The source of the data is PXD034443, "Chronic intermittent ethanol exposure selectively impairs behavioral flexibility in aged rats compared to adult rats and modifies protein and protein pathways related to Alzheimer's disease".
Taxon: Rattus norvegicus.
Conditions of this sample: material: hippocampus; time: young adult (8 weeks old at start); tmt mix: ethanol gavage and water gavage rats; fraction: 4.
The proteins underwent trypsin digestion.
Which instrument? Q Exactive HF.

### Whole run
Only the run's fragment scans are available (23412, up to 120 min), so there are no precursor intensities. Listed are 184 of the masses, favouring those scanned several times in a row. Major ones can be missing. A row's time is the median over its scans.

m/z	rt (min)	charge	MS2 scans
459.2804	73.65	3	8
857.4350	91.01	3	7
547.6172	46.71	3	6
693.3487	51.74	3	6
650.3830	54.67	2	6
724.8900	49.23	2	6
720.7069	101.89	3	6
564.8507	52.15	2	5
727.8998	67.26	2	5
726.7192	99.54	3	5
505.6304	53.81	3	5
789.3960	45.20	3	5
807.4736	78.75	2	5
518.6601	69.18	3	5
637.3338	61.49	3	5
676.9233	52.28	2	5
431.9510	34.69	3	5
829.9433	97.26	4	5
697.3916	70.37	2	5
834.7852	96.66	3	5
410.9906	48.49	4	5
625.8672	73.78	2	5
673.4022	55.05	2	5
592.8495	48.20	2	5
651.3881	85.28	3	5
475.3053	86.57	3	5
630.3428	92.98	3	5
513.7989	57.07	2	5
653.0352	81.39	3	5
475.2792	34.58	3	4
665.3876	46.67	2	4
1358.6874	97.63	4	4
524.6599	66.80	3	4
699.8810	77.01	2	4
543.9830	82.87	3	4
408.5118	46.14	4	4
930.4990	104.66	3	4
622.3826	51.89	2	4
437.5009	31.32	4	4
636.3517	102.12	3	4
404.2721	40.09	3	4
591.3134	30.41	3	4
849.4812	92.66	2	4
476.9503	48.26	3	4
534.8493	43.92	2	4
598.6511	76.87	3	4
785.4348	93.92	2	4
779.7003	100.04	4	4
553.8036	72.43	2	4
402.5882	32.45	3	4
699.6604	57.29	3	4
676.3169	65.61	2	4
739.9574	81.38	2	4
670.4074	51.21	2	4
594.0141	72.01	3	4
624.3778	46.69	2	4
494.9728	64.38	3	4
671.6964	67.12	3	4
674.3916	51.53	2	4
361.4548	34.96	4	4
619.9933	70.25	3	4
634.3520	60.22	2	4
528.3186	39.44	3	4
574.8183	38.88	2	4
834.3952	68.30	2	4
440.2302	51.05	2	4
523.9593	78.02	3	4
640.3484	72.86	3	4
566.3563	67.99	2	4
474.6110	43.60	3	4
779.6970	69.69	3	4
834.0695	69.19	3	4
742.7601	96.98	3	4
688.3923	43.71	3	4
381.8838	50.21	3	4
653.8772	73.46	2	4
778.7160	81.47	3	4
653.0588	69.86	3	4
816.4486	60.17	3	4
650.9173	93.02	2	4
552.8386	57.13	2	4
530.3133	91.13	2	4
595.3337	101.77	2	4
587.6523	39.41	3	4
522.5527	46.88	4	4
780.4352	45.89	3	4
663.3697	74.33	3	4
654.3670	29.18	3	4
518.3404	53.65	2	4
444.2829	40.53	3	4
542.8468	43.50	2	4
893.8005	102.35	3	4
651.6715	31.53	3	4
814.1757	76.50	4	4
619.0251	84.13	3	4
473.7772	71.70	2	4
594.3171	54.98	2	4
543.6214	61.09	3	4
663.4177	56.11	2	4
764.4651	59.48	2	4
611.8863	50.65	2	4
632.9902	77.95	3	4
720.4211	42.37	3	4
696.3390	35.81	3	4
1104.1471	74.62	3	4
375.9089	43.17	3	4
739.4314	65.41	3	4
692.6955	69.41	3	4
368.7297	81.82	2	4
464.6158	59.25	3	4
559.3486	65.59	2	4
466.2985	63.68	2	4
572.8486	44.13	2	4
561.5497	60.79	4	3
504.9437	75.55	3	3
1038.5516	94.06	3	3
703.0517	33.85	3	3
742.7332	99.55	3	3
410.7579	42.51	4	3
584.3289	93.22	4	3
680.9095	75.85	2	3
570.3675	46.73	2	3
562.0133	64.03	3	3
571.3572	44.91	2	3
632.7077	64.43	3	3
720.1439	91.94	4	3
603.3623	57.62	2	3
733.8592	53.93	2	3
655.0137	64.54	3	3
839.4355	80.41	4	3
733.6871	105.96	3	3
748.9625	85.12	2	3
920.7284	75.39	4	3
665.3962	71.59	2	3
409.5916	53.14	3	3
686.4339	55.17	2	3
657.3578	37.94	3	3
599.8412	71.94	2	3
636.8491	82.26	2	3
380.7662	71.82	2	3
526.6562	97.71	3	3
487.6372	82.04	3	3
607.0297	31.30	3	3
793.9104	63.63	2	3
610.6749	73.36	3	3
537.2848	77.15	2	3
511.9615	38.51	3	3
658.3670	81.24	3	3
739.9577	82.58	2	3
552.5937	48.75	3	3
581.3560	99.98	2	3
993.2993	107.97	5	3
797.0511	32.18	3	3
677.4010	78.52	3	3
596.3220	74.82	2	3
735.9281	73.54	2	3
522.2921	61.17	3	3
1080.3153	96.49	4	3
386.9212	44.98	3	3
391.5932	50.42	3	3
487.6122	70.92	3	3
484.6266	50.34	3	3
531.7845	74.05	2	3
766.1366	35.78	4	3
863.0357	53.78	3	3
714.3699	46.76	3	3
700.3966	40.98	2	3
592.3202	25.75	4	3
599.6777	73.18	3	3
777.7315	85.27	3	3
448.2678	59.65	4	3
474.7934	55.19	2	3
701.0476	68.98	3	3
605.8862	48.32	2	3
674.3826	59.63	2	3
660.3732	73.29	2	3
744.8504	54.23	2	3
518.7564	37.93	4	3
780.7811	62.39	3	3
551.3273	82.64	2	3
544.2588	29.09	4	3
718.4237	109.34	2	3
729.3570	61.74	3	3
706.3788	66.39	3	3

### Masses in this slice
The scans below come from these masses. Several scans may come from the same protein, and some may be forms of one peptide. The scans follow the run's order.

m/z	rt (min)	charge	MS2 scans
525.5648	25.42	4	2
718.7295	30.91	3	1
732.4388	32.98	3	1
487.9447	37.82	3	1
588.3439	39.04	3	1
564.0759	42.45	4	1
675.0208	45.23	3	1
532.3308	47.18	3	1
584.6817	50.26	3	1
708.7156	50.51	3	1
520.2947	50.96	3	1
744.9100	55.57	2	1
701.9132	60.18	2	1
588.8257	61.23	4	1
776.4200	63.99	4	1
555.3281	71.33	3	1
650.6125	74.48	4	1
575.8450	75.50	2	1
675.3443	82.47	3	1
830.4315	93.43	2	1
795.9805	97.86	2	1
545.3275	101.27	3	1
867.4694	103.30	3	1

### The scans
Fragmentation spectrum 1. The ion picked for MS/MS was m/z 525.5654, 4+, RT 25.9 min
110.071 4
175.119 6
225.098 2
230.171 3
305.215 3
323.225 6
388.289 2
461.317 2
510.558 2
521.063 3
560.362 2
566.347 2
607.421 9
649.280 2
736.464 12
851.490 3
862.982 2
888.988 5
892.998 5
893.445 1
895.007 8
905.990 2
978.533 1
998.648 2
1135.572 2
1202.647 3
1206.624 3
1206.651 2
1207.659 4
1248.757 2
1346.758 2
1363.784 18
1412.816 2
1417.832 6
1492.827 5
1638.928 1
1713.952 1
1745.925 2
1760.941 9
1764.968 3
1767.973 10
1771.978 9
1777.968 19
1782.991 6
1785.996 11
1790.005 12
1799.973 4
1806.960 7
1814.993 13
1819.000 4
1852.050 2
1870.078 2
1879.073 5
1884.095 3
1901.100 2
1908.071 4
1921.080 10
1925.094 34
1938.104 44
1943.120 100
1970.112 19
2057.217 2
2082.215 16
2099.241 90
Ions assigned: y1 +R (175.119); y2 +K(+304.21) (607.421); y3 +E (736.464); y4 +D (851.490); y7 +PEE (1206.624); y8 +K(+304.21) (1638.928); b1 +(+304.21)-R (461.317); b4^2 +K(+304.21)PE (560.362); b5 +E (1248.757); b6 +D (1363.784); b7 +E (1492.827); b6-NH3 (1346.758); parent-H2O^4 (521.063); parent (2099.241); intact tag (305.215)
Putative peptide: (+304.21)-RK(+304.21)PEEDEK(+304.21)R (99%)
Source protein: Probable JmjC domain-containing histone demethylation protein 2C (Jmjd1c, A0A8I5ZN85)

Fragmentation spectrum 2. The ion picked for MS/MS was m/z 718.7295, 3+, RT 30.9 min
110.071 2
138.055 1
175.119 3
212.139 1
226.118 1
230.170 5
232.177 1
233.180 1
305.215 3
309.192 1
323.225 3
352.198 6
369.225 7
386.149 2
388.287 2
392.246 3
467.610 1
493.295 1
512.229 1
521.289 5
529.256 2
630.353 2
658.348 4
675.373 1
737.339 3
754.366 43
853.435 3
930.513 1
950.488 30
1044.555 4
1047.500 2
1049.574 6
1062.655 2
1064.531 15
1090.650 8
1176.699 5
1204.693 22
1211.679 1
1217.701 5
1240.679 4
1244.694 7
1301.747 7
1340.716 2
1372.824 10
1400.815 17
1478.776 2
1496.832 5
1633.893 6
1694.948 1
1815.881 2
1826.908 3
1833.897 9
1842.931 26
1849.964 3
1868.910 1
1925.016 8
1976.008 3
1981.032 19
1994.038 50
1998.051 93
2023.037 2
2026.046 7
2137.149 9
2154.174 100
Ions assigned: y1 +R (175.119); y3 +PP (369.225); y4 +C(+57.02) (529.256); y6 +PQ (754.366); y7 +V (853.435); y8 +P (950.488); y9 +N (1064.531); y10 +K(+304.21) (1496.832); y11 +H (1633.893); b1 +(+304.21)-S (392.246); b2 +E (521.289); b3 +H (658.348); b4 +K(+304.21) (1090.650); b5 +N (1204.693); b6 +P (1301.747); b7 +V (1400.815); y3-NH3 (352.198); y4-NH3 (512.229); y6-NH3 (737.339); y9-NH3 (1047.500); a2 (493.295); a3 (630.353); a4 (1062.655); a5 (1176.699); a7 (1372.824); parent (2154.174); internal-PQC(+57.02) (386.149); imm. H (110.071); intact tag (305.215)
Putative peptide: (+304.21)-SEHK(+304.21)NPVPQC(+57.02)PPR (99%)
Source protein: Ryanodine receptor 2 (Ryr2, B0LPN4)

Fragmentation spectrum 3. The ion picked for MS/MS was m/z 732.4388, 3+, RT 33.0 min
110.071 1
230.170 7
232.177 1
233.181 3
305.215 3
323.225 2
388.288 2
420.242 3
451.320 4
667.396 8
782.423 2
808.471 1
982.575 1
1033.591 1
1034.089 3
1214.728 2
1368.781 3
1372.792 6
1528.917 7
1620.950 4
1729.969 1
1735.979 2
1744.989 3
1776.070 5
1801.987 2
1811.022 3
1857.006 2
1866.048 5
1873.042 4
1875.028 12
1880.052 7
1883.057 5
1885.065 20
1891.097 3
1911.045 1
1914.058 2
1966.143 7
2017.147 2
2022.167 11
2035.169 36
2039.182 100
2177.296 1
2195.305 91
Ions assigned: y1 +K(+304.21) (451.320); y3 +SE (667.396); y4 +D (782.423); y5 +K(+304.21) (1214.728); y7 +K(+304.21)E (1776.070); b1 +(+304.21)-D (420.242); b5 (1528.917); b6^2 +S (808.471); b7 +E (1744.989); parent (2195.305); intact tag (305.215)
Putative peptide: (+304.21)-DK(+304.21)EK(+304.21)DSEK(+304.21) (90%)
Source protein: Tripeptidyl-peptidase 2 (Tpp2, Q64560)

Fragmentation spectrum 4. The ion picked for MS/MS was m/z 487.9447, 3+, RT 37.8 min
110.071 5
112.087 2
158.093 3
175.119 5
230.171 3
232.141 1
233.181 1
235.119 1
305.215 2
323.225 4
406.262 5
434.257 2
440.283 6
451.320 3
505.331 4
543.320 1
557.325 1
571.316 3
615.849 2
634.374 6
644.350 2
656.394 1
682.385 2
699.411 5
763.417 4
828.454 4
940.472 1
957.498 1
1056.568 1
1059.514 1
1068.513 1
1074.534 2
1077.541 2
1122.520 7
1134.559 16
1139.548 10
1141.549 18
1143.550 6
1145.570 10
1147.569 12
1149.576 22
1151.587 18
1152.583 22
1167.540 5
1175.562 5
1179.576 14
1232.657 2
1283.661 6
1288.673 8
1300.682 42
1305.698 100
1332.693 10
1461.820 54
Ions assigned: nothing assigned
Putative peptide: none found

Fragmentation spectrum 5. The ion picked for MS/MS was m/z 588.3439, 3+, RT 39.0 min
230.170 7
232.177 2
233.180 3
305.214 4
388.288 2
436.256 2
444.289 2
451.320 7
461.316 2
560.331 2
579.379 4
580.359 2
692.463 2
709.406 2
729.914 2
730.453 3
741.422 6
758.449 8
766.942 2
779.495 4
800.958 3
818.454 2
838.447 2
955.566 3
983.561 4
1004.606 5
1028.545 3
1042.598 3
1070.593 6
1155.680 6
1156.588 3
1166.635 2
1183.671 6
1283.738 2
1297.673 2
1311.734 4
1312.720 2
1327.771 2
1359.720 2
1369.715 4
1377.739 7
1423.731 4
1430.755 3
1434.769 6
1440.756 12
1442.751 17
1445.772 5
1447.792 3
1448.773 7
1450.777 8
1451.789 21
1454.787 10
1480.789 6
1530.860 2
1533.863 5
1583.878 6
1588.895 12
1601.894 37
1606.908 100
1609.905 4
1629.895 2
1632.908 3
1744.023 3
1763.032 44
Ions assigned: y1 +K(+304.21) (451.320); y2 +E (580.359); y3 +E (709.406); y4 +E (838.447); y6 +GK(+304.21) (1327.771); b1 +(+304.21)-M (436.256); b5 (1183.671); b5-NH3 (1166.635); intact tag (305.214)
Putative peptide: (+304.21)-MGK(+304.21)EEEK(+304.21) (90%)
Source protein: Ryanodine receptor 2 (Ryr2, B0LPN4)
Further peaks fit a co-eluting peptide: (+304.21)-RPAEPQSLQK(+304.21) [z=3] - y2 (579.379); y3 (692.463); b4 (758.449); y4 (779.495); b6 (983.561); y6 (1004.606); b7 (1070.593); b9 (1311.734)

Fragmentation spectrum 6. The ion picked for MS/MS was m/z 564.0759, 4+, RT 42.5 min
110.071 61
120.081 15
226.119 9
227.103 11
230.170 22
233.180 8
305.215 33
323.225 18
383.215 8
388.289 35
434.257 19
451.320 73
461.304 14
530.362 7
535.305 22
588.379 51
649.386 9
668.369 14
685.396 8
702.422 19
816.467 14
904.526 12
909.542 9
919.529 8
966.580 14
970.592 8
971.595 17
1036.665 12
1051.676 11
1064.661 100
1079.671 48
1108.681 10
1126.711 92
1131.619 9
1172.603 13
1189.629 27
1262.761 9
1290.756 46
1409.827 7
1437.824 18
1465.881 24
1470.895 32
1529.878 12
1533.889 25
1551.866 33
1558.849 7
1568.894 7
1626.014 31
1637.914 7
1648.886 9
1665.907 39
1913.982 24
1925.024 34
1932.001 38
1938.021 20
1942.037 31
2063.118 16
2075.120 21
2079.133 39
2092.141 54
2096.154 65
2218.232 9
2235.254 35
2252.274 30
Ions assigned: y1 +K(+304.21) (451.320); y2 +H (588.379); y3 +N (702.422); y4 +N (816.467); y7 +PEF (1189.629); b1 +(+304.21)-E (434.257); b2 +T (535.305); b4 +PK(+304.21) (1064.661); b6 +PE (1290.756); b7 +F (1437.824); b8 +N (1551.866); b9 +N (1665.907); y3-NH3 (685.396); y7-NH3 (1172.603); b9-NH3 (1648.886); a4 (1036.665); a6 (1262.761); a7 (1409.827); a9 (1637.914); imm. H (110.071); imm. F (120.081); intact tag (305.215)
Putative peptide: (+304.21)-ETPK(+304.21)PEFNNHK(+304.21) (99%)
Source protein: Ryanodine receptor 2 (Ryr2, B0LPN4)

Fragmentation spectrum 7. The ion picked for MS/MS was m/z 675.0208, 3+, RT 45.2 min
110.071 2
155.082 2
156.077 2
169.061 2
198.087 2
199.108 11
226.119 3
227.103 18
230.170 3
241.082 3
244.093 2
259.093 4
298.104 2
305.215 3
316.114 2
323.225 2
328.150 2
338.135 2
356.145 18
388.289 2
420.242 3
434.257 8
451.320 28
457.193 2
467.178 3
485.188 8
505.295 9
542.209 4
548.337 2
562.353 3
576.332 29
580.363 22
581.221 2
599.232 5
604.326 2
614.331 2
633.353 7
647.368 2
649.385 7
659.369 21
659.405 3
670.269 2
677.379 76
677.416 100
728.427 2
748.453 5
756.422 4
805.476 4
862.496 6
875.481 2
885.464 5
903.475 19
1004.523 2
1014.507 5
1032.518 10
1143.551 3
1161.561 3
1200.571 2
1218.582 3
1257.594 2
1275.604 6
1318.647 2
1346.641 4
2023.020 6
Ions assigned: y1 +K(+304.21) (451.320); y2 +E (580.363); y3 +P (677.416); y4 +A (748.453); y5 +G (805.476); y6 +G (862.496); b1 +(+304.21)-E (434.257); b2 +A (505.295); b3 +A (576.332); b4 +T (677.379); b6 +PE (903.475); b7 +E (1032.518); b8 +E (1161.561); b9 +G (1218.582); b10 +G (1275.604); b11 +A (1346.641); y2-H2O (562.353); y3-H2O (659.405); b4-H2O (659.369); b5-H2O (756.422); b6-H2O (885.464); b7-H2O (1014.507); b8-H2O (1143.551); b9-H2O (1200.571); b10-H2O (1257.594); a3 (548.337); a4 (649.385); a6 (875.481); a7 (1004.523); a11 (1318.647); internal-TP (199.108); internal-GAP (226.119); internal-PE (227.103); internal-EE-H2O (241.082); internal-EGG (244.093); internal-EE (259.093); internal-EEG-H2O (298.104); internal-EEG (316.114); internal-TPE (328.150); internal-PEE-H2O (338.135); internal-PEE (356.145); internal-TPEE (457.193); internal-PEEE (485.188); internal-PEEEG (542.209); internal-PEEEGG (599.232); intact tag (305.215)
Putative peptide: (+304.21)-EAATPEEEGGAPEK(+304.21) (99%)
Source protein: Ryanodine receptor 2 (Ryr2, B0LPN4)

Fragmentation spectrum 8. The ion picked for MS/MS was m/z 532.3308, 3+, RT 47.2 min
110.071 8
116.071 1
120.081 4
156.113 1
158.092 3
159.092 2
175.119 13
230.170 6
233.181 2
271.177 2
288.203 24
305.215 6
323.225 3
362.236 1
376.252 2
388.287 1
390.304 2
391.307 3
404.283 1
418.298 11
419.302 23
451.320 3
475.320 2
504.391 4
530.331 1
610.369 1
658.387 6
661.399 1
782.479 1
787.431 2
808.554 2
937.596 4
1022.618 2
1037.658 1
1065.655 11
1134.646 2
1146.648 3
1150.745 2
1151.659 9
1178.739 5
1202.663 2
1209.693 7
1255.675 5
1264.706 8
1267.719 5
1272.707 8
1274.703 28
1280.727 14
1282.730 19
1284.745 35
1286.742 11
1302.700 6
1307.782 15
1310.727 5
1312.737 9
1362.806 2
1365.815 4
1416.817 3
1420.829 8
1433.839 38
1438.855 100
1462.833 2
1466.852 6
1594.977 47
Ions assigned: y1 +R (175.119); y2 +I (288.203); y4 +LE (530.331); y5 +Q (658.387); y6 +E (787.431); y7^2 +K(+304.21) (610.369); b1 +(+304.21)-A (376.252); b2 +K(+304.21) (808.554); b3 +E (937.596); b4 +Q (1065.655); b5 +L (1178.739); b6 +E (1307.782); y1-NH3 (158.092); y2-NH3 (271.177); a4 (1037.658); a5 (1150.745); parent (1594.977); intact tag (305.215)
Putative peptide: (+304.21)-AK(+304.21)EQLEIR (99%)
Source protein: Amyloid beta precursor like protein 2 (Aplp2, P15943)

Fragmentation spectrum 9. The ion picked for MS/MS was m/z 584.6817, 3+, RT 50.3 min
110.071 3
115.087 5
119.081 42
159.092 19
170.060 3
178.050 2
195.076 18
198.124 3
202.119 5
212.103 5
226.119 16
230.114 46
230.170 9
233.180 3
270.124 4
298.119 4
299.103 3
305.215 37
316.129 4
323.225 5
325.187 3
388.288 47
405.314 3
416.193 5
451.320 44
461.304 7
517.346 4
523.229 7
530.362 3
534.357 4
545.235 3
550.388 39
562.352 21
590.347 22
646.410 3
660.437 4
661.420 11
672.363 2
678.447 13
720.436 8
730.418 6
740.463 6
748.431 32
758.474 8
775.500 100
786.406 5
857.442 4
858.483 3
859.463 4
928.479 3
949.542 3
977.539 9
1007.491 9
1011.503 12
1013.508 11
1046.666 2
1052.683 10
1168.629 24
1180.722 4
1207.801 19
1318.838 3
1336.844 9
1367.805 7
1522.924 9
Ions assigned: y1 +K(+304.21) (451.320); y2 +V (550.388); y3 +Q (678.447); y4 +P (775.500); y5 +K(+304.21) (1207.801); y6 +E (1336.844); y7 +W (1522.924); b2 +TQ (230.114); b3 +W (416.193); b4 +E (545.235); b5 +K(+304.21) (977.539); y3-H2O (660.437); y3-NH3 (661.420); y4-NH3 (758.474); y6-H2O (1318.838); b2-H2O (212.103); a2 (202.119); a5 (949.542); internal-PQ-CO (198.124); internal-PQ (226.119); internal-WE-H2O (298.119); internal-WE (316.129); internal-PQV (325.187); internal-K(+304.21)P (530.362); internal-EK(+304.21)-CO (534.357); internal-EK(+304.21) (562.352); internal-WEK(+304.21)-H2O (730.418); internal-WEK(+304.21) (748.431); imm. W (159.092); intact tag (305.215)
Putative peptide: TQWEK(+304.21)PQVK(+304.21) (99%)
Source protein: Ryanodine receptor 2 (Ryr2, B0LPN4)

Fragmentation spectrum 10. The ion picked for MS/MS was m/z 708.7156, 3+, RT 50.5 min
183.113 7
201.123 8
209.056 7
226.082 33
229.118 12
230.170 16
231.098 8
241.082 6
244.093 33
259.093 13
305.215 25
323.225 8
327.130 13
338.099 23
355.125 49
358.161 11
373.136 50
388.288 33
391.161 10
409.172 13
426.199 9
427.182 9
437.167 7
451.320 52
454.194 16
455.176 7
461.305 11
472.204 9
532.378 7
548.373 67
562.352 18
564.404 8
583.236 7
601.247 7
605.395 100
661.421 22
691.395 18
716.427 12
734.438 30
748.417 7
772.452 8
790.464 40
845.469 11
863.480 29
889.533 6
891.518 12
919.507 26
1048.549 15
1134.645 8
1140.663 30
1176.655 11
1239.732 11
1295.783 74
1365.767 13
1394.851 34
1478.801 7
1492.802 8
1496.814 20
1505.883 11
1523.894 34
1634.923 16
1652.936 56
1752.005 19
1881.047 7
Ions assigned: y1 +K(+304.21) (451.320); y2 +P (548.373); y3 +G (605.395); y4 +E (734.438); y5 +E (863.480); y6 +K(+304.21) (1295.783); y7 +V (1394.851); y8 +E (1523.894); y9 +E (1652.936); y10 +V (1752.005); y11 +E (1881.047); b2 +EN (244.093); b3 +E (373.136); b4 +V (472.204); b5 +E (601.247); y4-H2O (716.427); y5-H2O (845.469); y8-H2O (1505.883); y9-H2O (1634.923); b2-H2O (226.082); b3-H2O (355.125); b4-H2O (454.194); b4-NH3 (455.176); b5-H2O (583.236); internal-EV-CO (201.123); internal-EV (229.118); internal-EE-CO (231.098); internal-EE-H2O (241.082); internal-EE (259.093); internal-EVE (358.161); internal-VK(+304.21) (532.378); internal-K(+304.21)E (562.352); internal-EVK(+304.21) (661.421); internal-K(+304.21)EE (691.395); internal-K(+304.21)EEG (748.417); internal-EEVK(+304.21) (790.464); intact tag (305.215)
Putative peptide: ENEVEEVK(+304.21)EEGPK(+304.21) (99%)
Source protein: SERPINE1 mRNA-binding protein 1 (Serbp1, Q6AXS5)

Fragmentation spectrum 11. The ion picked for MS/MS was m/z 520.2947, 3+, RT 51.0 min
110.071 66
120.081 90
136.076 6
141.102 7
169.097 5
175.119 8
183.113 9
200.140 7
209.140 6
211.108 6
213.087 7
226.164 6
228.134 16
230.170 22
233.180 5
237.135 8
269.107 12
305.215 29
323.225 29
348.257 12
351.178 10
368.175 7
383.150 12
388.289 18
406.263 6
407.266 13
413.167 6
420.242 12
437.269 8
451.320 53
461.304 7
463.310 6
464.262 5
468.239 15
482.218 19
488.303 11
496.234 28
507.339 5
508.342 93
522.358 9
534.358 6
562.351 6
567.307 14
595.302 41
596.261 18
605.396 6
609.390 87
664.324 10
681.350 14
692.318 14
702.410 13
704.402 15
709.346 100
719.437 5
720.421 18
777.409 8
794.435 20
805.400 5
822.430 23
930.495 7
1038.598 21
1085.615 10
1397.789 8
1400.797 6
Ions assigned: y1 +K(+304.21) (451.320); y1^2 (226.164); y2 +G (508.342); y3 +T (609.390); b2 +LN (228.134); b4 +MH (496.234); b5 +V (595.302); b6 +N (709.346); b7 +I (822.430); y4-H2O (719.437); y4-NH3 (720.421); b2-NH3 (211.108); b6-NH3 (692.318); b7-NH3 (805.400); a2 (200.140); a4 (468.239); a5 (567.307); a6 (681.350); a7 (794.435); internal-HV-CO (209.140); internal-HV (237.135); internal-MH (269.107); internal-HVN (351.178); internal-MHV (368.175); internal-NMH (383.150); internal-HVNI (464.262); internal-NMHV (482.218); imm. H (110.071); intact tag (305.215)
Putative peptide: LNMHVNIQTGK(+304.21) (99%)
Source protein: Amyloid beta precursor like protein 2 (Aplp2, P15943)

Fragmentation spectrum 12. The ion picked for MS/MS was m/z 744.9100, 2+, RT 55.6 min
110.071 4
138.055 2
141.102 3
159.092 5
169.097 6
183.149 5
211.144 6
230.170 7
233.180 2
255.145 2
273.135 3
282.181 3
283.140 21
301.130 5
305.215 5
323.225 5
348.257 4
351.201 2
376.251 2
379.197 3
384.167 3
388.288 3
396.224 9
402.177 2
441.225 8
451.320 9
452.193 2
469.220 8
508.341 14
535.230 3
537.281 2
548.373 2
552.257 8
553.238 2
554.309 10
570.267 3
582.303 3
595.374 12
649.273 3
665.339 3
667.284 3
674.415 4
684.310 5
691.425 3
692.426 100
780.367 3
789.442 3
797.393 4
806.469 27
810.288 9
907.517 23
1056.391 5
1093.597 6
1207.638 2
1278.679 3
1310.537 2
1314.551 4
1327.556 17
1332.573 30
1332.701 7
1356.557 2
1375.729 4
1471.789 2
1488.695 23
Ions assigned: y1 +K(+304.21) (451.320); y2 +G (508.341); y3 +S (595.374); y4 +P (692.426); y5 +N (806.469); y6 +T (907.517); y7 +W (1093.597); y8 +N (1207.638); y9 +A (1278.679); y10 +P (1375.729); b2 +IP (211.144); b3 +A (282.181); b4 +N (396.224); b5 +W (582.303); b7 +TN (797.393); y4-H2O (674.415); y5-NH3 (789.442); b4-NH3 (379.197); b6-H2O (665.339); b7-NH3 (780.367); a2 (183.149); a5 (554.309); internal-PA-CO (141.102); internal-PA (169.097); internal-NW-CO (273.135); internal-PAN (283.140); internal-NW (301.130); internal-NWT-H2O (384.167); internal-NWT (402.177); internal-PANW (469.220); internal-PANWT (570.267); internal-PANWTN (684.310); imm. W (159.092); intact tag (305.215)
Putative peptide: IPANWTNPSGK(+304.21) (99%)
Source protein: Tripeptidyl-peptidase 2 (Tpp2, Q64560)

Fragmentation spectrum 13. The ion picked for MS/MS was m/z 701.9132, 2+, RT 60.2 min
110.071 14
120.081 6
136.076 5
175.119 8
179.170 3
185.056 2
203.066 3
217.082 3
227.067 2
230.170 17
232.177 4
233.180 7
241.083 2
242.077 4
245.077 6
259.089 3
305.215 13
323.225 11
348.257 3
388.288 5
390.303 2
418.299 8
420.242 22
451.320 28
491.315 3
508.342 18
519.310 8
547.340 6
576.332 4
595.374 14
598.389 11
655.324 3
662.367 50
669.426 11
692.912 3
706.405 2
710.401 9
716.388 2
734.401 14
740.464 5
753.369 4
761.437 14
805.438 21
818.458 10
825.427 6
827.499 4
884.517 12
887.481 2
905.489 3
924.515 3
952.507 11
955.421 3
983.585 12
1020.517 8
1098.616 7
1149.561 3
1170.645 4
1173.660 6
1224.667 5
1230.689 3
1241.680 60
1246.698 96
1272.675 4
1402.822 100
Ions assigned: y1 +K(+304.21) (451.320); y2 +F (598.389); y3 +A (669.426); y4 +A (740.464); y5 +S (827.499); y6 +G (884.517); y7 +V (983.585); b1 +(+304.21)-D (420.242); b2 +V (519.310); b3 +G (576.332); b5 +SA (734.401); b6 +A (805.438); b7 +F (952.507); b5-H2O (716.388); a2 (491.315); a5 (706.405); a7 (924.515); parent-H2O^2 (692.912); parent (1402.822); imm. F (120.081); intact tag (305.215)
Putative peptide: (+304.21)-DVGSAAFK(+304.21) (99%)
Source protein: Sacsin (Sacs, D4A1D3)

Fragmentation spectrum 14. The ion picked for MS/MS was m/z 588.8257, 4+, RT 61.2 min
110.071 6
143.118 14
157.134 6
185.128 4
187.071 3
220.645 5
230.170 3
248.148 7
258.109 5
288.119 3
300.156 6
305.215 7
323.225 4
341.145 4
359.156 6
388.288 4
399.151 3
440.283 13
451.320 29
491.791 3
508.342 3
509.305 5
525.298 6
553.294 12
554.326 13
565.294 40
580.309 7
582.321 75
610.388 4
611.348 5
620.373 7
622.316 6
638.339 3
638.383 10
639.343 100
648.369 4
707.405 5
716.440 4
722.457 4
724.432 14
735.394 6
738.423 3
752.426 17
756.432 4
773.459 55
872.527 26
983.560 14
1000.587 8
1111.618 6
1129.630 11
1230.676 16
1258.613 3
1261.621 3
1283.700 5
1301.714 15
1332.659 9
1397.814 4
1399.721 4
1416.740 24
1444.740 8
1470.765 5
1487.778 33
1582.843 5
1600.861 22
Ions assigned: y1 +K(+304.21) (451.320); y3 +QH (716.440); y4 +G (773.459); y5 +V (872.527); y6 +Q (1000.587); y7 +E (1129.630); y8 +T (1230.676); y9 +A (1301.714); y10 +D (1416.740); y11 +A (1487.778); y12 +L (1600.861); b2 +(+304.21)-NY (582.321); b3 +G (639.343); b4 +I (752.426); y4-NH3 (756.432); y6-NH3 (983.560); y7-H2O (1111.618); y9-H2O (1283.700); y10-NH3 (1399.721); y12-H2O (1582.843); b2-NH3 (565.294); b3-NH3 (622.316); b4-NH3 (735.394); a2 (554.326); a3 (611.348); a4 (724.432); internal-LA-CO (157.134); internal-LA (185.128); internal-AD (187.071); internal-EQ (258.109); internal-DAT (288.119); internal-LAD (300.156); internal-TEQ-H2O (341.145); internal-TEQ (359.156); imm. H (110.071); intact tag (305.215)
Putative peptide: (+304.21)-NYGILADATEQVGQHK(+304.21) (99%)
Source protein: Apoptosis inhibitor 5 (Api5, B1WC49)

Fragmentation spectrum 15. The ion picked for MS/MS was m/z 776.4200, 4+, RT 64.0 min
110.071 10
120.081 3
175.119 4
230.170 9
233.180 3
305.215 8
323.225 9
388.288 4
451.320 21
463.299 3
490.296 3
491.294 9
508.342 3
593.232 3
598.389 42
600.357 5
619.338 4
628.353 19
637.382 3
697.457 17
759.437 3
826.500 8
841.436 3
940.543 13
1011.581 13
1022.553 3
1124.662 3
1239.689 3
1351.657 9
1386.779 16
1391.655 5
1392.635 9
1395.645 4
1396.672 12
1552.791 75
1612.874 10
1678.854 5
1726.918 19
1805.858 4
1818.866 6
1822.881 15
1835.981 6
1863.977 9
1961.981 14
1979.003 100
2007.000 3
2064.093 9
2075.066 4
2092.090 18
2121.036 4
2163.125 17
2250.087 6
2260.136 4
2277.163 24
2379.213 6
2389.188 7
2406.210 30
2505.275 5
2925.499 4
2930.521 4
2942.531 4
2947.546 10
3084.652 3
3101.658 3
Ions assigned: y1 +K(+304.21) (451.320); y2 +F (598.389); y3 +V (697.457); y4 +E (826.500); y5 +N (940.543); y6 +A (1011.581); y7 +I (1124.662); y8 +D (1239.689); b1 +(+304.21)-W (491.294); b2 +H (628.353); b6 (1386.779); b8 +PE (1612.874); b9 +N (1726.918); b10 +H (1863.977); b11 +D (1979.003); b12 +I (2092.090); b13 +A (2163.125); b14 +N (2277.163); b15 +E (2406.210); b16 +V (2505.275); b11-NH3 (1961.981); b12-NH3 (2075.066); b14-NH3 (2260.136); b15-NH3 (2389.188); a1 (463.299); a2 (600.357); a10 (1835.981); a12 (2064.093); internal-PENHD (593.232); internal-PDK(+304.21)N (759.437); imm. H (110.071); imm. F (120.081); intact tag (305.215)
Putative peptide: (+304.21)-WHPDK(+304.21)NPENHDIANEVFK(+304.21) (99%)
Source protein: Sacsin (Sacs, D4A1D3)

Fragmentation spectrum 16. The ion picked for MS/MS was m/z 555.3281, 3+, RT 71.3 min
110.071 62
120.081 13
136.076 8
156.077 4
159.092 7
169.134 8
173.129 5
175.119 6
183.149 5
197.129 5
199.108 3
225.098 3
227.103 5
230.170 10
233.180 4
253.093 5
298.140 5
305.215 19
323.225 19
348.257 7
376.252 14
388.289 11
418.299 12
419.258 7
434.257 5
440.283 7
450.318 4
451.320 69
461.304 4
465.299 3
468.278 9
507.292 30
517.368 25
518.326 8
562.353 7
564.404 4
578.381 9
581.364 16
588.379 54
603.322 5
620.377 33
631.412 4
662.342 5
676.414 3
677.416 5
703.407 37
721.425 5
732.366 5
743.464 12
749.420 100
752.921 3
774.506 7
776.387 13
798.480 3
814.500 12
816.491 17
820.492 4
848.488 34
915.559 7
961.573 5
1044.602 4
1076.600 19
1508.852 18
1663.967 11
Ions assigned: y1 +K(+304.21) (451.320); y2 +H (588.379); y3 +N(+0.98) (703.407); y4 +I (816.491); y5 +V (915.559); y6 +E (1044.602); b1 +(+304.21)-A (376.252); b2 +M (507.292); b3 +I (620.377); b4 +E (749.420); b5 +V (848.488); b6 +I (961.573); b7 +N(+0.98) (1076.600); y4-H2O (798.480); a1 (348.257); a4 (721.425); a5 (820.492); parent (1663.967); internal-N(+0.98)H-CO (225.098); internal-N(+0.98)H (253.093); imm. H (110.071); intact tag (305.215)
Putative peptide: (+304.21)-AMIEVIN(+0.98)HK(+304.21) (99%)
Source protein: Tripeptidyl-peptidase 2 (Tpp2, Q64560)

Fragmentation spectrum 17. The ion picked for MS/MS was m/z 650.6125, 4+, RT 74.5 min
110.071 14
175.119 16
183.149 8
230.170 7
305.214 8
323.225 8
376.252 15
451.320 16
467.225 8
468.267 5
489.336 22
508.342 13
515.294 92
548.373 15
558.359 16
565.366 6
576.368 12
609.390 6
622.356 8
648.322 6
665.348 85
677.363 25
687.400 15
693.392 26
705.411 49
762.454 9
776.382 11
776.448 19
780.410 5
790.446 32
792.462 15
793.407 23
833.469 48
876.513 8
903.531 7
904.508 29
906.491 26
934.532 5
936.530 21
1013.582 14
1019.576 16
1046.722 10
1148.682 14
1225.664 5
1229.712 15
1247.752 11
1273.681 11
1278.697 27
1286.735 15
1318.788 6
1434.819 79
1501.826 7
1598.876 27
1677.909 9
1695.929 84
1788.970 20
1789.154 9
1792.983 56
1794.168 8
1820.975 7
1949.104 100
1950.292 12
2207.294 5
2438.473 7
Ions assigned: y1 +R (175.119); y5 (665.348); y6 +Q (793.407); y7 +L (906.491); y8 +L (1019.576); y10 +PL (1229.712); y11 +G (1286.735); y14 +GSA (1501.826); y15 +P (1598.876); y16 +P (1695.929); b1 +(+304.21)-A (376.252); b2 +I (489.336); b3 +S (576.368); b4 +E (705.411); b5 +A (776.448); b6 +G (833.469); b7 +A (904.508); y5-NH3 (648.322); y6-NH3 (776.382); y16-H2O (1677.909); b3-H2O (558.359); b4-H2O (687.400); a3 (548.373); a7 (876.513); internal-PPGSAG (467.225); imm. H (110.071); intact tag (305.214)
Putative peptide: (+304.21)-AISEAGAPPGSAGPLLLQPQQHR (99%)
Source protein: Transmembrane protein 121B (Tmem121b, M0R697)

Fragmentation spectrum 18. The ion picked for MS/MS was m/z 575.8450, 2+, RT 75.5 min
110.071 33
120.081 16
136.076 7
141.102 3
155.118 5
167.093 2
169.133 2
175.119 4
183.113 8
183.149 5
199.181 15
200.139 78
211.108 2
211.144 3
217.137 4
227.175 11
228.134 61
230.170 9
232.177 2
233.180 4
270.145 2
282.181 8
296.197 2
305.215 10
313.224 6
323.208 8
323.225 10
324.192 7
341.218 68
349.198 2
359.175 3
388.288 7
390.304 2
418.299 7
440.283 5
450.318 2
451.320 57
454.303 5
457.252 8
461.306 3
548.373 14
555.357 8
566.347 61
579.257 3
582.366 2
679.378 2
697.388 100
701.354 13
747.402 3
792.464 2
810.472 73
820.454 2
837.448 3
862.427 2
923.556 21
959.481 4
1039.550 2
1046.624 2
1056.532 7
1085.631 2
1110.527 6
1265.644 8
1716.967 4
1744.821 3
Ions assigned: y1 +K(+304.21) (451.320); y2 +D (566.347); y3 +M (697.388); y4 +L (810.472); y5 +L (923.556); b2 +NL (228.134); b3 +L (341.218); b4 +L (454.303); y3-H2O (679.378); y4-H2O (792.464); b2-NH3 (211.108); b3-H2O (323.208); b3-NH3 (324.192); a2 (200.139); a3 (313.224); internal-LL-CO (199.181); internal-LL (227.175); intact tag (305.215)
Putative peptide: NLLLMDK(+304.21) (99%)
Source protein: Ryanodine receptor 2 (Ryr2, B0LPN4)

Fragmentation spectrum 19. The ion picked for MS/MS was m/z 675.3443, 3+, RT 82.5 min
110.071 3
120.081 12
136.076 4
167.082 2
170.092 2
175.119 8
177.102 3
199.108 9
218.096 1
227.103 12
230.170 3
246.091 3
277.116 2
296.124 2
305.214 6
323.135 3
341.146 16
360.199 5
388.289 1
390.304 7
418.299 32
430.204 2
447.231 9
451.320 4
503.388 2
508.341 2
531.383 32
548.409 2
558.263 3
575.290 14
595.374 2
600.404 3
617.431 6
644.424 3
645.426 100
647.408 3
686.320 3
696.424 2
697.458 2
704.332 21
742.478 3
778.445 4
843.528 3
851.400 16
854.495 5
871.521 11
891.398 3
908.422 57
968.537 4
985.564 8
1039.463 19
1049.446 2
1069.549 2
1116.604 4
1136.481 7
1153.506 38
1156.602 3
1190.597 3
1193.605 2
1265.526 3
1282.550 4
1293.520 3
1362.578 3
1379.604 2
Ions assigned: y1 +R (175.119); y3 +GQ (360.199); y4 +S (447.231); y5 +Q (575.290); y6 +E (704.332); y7 +F (851.400); y8 +G (908.422); y9 +M (1039.463); y10 +N (1153.506); y11 +E (1282.550); y12 +P (1379.604); b1 +(+304.21)-L (418.299); b2 +I (531.383); b3 +N (645.426); b4 +P (742.478); b5 +E (871.521); b6 +N (985.564); b7 +M (1116.604); y4-NH3 (430.204); y5-NH3 (558.263); y6-H2O (686.320); y8-NH3 (891.398); y10-NH3 (1136.481); y11-NH3 (1265.526); y12-NH3 (1362.578); b5-NH3 (854.495); b6-NH3 (968.537); b8-NH3 (1156.602); a1 (390.304); a2 (503.388); a3 (617.431); a5 (843.528); internal-PE-CO (199.108); internal-NM-CO (218.096); internal-PE (227.103); internal-NM (246.091); internal-FE (277.116); internal-NPE-H2O (323.135); internal-NPE (341.146); imm. F (120.081); intact tag (305.214)
Putative peptide: (+304.21)-LINPENMGFEQSGQR (99%)
Source protein: Sacsin (Sacs, D4A1D3)

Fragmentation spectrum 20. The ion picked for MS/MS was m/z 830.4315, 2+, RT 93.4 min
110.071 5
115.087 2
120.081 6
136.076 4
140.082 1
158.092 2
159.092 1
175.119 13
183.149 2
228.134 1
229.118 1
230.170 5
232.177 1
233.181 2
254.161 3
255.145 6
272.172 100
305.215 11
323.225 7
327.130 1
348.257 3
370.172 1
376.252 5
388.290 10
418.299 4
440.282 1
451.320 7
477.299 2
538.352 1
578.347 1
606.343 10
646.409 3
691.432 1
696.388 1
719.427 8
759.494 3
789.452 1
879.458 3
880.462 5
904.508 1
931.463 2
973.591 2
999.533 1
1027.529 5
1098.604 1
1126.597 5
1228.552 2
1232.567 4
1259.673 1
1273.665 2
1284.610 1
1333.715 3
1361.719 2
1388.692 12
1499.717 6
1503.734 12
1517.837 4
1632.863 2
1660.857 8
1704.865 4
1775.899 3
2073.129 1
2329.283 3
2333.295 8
Ions assigned: y1 +R (175.119); y2 +P (272.172); b1 +(+304.21)-A (376.252); b2 +T (477.299); b3 +E (606.343); b4 +I (719.427); b5 +C(+57.02) (879.458); y1-NH3 (158.092); y2-H2O (254.161); y2-NH3 (255.145); y3-NH3 (370.172); a1 (348.257); a3 (578.347); a4 (691.432); imm. F (120.081); intact tag (305.215); b5 M+1 (880.462)
Putative peptide: (+304.21)-ATEIC(+57.02)FVFDPR selected as M+1 (99%)
Source protein: Sacsin (Sacs, D4A1D3)

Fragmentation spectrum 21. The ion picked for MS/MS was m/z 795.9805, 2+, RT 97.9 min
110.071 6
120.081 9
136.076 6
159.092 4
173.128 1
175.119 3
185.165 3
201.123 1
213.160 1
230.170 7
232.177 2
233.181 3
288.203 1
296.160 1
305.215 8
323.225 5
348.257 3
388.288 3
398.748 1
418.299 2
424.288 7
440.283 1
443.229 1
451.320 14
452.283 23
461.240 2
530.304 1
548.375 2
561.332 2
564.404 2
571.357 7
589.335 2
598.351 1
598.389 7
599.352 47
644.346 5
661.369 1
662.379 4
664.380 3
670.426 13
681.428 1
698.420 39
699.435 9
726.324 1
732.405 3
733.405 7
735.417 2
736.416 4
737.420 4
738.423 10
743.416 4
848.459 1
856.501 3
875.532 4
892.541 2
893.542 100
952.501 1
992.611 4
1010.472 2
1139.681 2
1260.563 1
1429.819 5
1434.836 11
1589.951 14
Ions assigned: y1 +K(+304.21) (451.320); y2 +F (598.389); y3 +T (699.435); y4^2 +P (398.748); y5 +P (893.542); y6 +V (992.611); y7 +F (1139.681); b1 +(+304.21)-F (452.283); b2 +F (599.352); b3 +V (698.420); y3-H2O (681.428); y5-H2O (875.532); a1 (424.288); a2 (571.357); a3 (670.426); internal-PPT (296.160); internal-PPTF (443.229); imm. F (120.081); intact tag (305.215)
Putative peptide: (+304.21)-FFVPPTFK(+304.21) (99%)
Source protein: Sacsin (Sacs, D4A1D3)

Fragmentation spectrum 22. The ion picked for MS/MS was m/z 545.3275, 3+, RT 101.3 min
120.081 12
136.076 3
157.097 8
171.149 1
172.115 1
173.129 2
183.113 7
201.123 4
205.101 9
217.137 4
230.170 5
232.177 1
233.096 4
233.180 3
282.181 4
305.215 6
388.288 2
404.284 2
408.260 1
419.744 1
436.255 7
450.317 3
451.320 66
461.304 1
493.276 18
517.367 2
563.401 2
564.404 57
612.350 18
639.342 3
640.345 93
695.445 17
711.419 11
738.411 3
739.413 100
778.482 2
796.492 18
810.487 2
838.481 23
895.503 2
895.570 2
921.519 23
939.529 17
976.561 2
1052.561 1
Ions assigned: y1 +K(+304.21) (451.320); y2 +L (564.404); y3 +M (695.445); y4 +T (796.492); b1 +(+304.21)-M (436.255); b2 +G (493.276); b3 +F (640.345); b4 +V (739.413); b5 +V (838.481); b6 +T (939.529); y4-H2O (778.482); b6-H2O (921.519); b7-H2O (1052.561); a1 (408.260); a3 (612.350); a4 (711.419); a5 (810.487); internal-VT-CO (173.129); internal-VT-H2O (183.113); internal-VT (201.123); internal-TM-CO (205.101); internal-TM (233.096); imm. F (120.081); intact tag (305.215)
Putative peptide: (+304.21)-MGFVVTMLK(+304.21) (99%)
Source protein: Zyg-11 related, cell cycle regulator (Zer1, A0ABK0LLN4)

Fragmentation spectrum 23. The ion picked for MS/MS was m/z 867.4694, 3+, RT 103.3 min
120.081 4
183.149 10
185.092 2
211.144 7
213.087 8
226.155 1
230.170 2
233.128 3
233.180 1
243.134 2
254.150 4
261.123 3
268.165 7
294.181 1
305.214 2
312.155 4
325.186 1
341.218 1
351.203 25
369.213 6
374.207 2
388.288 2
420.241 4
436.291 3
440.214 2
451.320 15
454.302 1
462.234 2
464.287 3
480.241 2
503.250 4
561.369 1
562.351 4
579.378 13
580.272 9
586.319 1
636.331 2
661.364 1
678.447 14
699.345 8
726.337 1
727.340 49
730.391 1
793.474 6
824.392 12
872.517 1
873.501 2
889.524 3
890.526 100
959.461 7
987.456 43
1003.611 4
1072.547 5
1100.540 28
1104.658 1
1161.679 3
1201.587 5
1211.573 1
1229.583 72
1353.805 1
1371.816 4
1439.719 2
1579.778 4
Ions assigned: y1 +K(+304.21) (451.320); y2 +Q (579.378); y3 +V (678.447); y4 +D (793.474); y5 +P (890.526); y6 +I (1003.611); y7 +T (1104.658); y8 +G (1161.679); y10 +PL (1371.816); b1 +(+304.21)-D (420.241); b2 +C(+57.02) (580.272); b3 +F (727.340); b4 +P (824.392); b5 +Y (987.456); b6 +L (1100.540); b7 +E (1229.583); b9 +PL (1439.719); y2-H2O (561.369); y2-NH3 (562.351); y5-H2O (872.517); y5-NH3 (873.501); y10-H2O (1353.805); b7-H2O (1211.573); b11-H2O (1579.778); a3 (699.345); a5 (959.461); a6 (1072.547); a7 (1201.587); internal-PL-CO (183.149); internal-PD-CO (185.092); internal-PL (211.144); internal-PD (213.087); internal-PY-CO (233.128); internal-LE (243.134); internal-PY (261.123); internal-PLG (268.165); internal-PDV (312.155); internal-PLGT (369.213); internal-PYL (374.207); internal-PDVQ (440.214); internal-PYLE (503.250); imm. F (120.081); intact tag (305.214)
Putative peptide: (+304.21)-DC(+57.02)FPYLEPLGTIPDVQK(+304.21) (99%)
Source protein: Inactive phospholipase C-like protein 1 (Plcl1, Q62688)

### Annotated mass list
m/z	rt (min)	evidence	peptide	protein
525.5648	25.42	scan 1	(+304.21)-RK(+304.21)PEEDEK(+304.21)R	Jmjd1c
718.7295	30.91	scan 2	(+304.21)-SEHK(+304.21)NPVPQC(+57.02)PPR	Ryr2
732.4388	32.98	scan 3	(+304.21)-DK(+304.21)EK(+304.21)DSEK(+304.21)	Tpp2
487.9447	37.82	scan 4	not assigned	-
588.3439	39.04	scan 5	(+304.21)-MGK(+304.21)EEEK(+304.21)	Ryr2
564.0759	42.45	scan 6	(+304.21)-ETPK(+304.21)PEFNNHK(+304.21)	Ryr2
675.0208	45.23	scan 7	(+304.21)-EAATPEEEGGAPEK(+304.21)	Ryr2
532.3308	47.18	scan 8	(+304.21)-AK(+304.21)EQLEIR	Aplp2
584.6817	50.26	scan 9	TQWEK(+304.21)PQVK(+304.21)	Ryr2
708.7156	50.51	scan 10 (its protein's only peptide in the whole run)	ENEVEEVK(+304.21)EEGPK(+304.21)	Serbp1 (rests on one peptide)
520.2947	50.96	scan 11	LNMHVNIQTGK(+304.21)	Aplp2
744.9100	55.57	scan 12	IPANWTNPSGK(+304.21)	Tpp2
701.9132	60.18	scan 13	(+304.21)-DVGSAAFK(+304.21)	Sacs
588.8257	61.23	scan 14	(+304.21)-NYGILADATEQVGQHK(+304.21)	Api5
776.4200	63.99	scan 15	(+304.21)-WHPDK(+304.21)NPENHDIANEVFK(+304.21)	Sacs
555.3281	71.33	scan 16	(+304.21)-AMIEVIN(+0.98)HK(+304.21)	Tpp2
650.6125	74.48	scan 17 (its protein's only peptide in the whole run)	(+304.21)-AISEAGAPPGSAGPLLLQPQQHR	Tmem121b (rests on one peptide)
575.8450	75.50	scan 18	NLLLMDK(+304.21)	Ryr2
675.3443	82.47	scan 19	(+304.21)-LINPENMGFEQSGQR	Sacs
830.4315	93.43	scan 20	(+304.21)-ATEIC(+57.02)FVFDPR selected as M+1	Sacs
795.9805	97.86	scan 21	(+304.21)-FFVPPTFK(+304.21)	Sacs
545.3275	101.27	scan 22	(+304.21)-MGFVVTMLK(+304.21)	Zer1
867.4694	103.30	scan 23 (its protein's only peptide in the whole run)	(+304.21)-DC(+57.02)FPYLEPLGTIPDVQK(+304.21)	Plcl1 (rests on one peptide)

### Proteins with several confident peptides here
- Scans 2, 5, 6, 7, 9 and 18: 6 peptides of Ryanodine receptor 2 (Ryr2, B0LPN4). These scans cover residues 306-312, 1357-1367, 1567-1579, 1847-1860, 2126-2132 and 4146-4154 of its 4955 residues.
- Scans 3, 12 and 16: 3 peptides of Tripeptidyl-peptidase 2 (Tpp2, Q64560). These scans cover residues 99-109, 313-321 and 1006-1013 of its 1249 residues.
- Scans 8 and 11: 2 peptides of Amyloid beta precursor like protein 2 (Aplp2, P15943). These scans cover residues 59-69 and 395-402 of its 765 residues.
- Scans 13, 15, 19, 20 and 21: 5 peptides of Sacsin (Sacs, D4A1D3). These scans cover residues 1453-1467, 2013-2020, 2568-2578, 4347-4364 and 4443-4450 of its 4590 residues.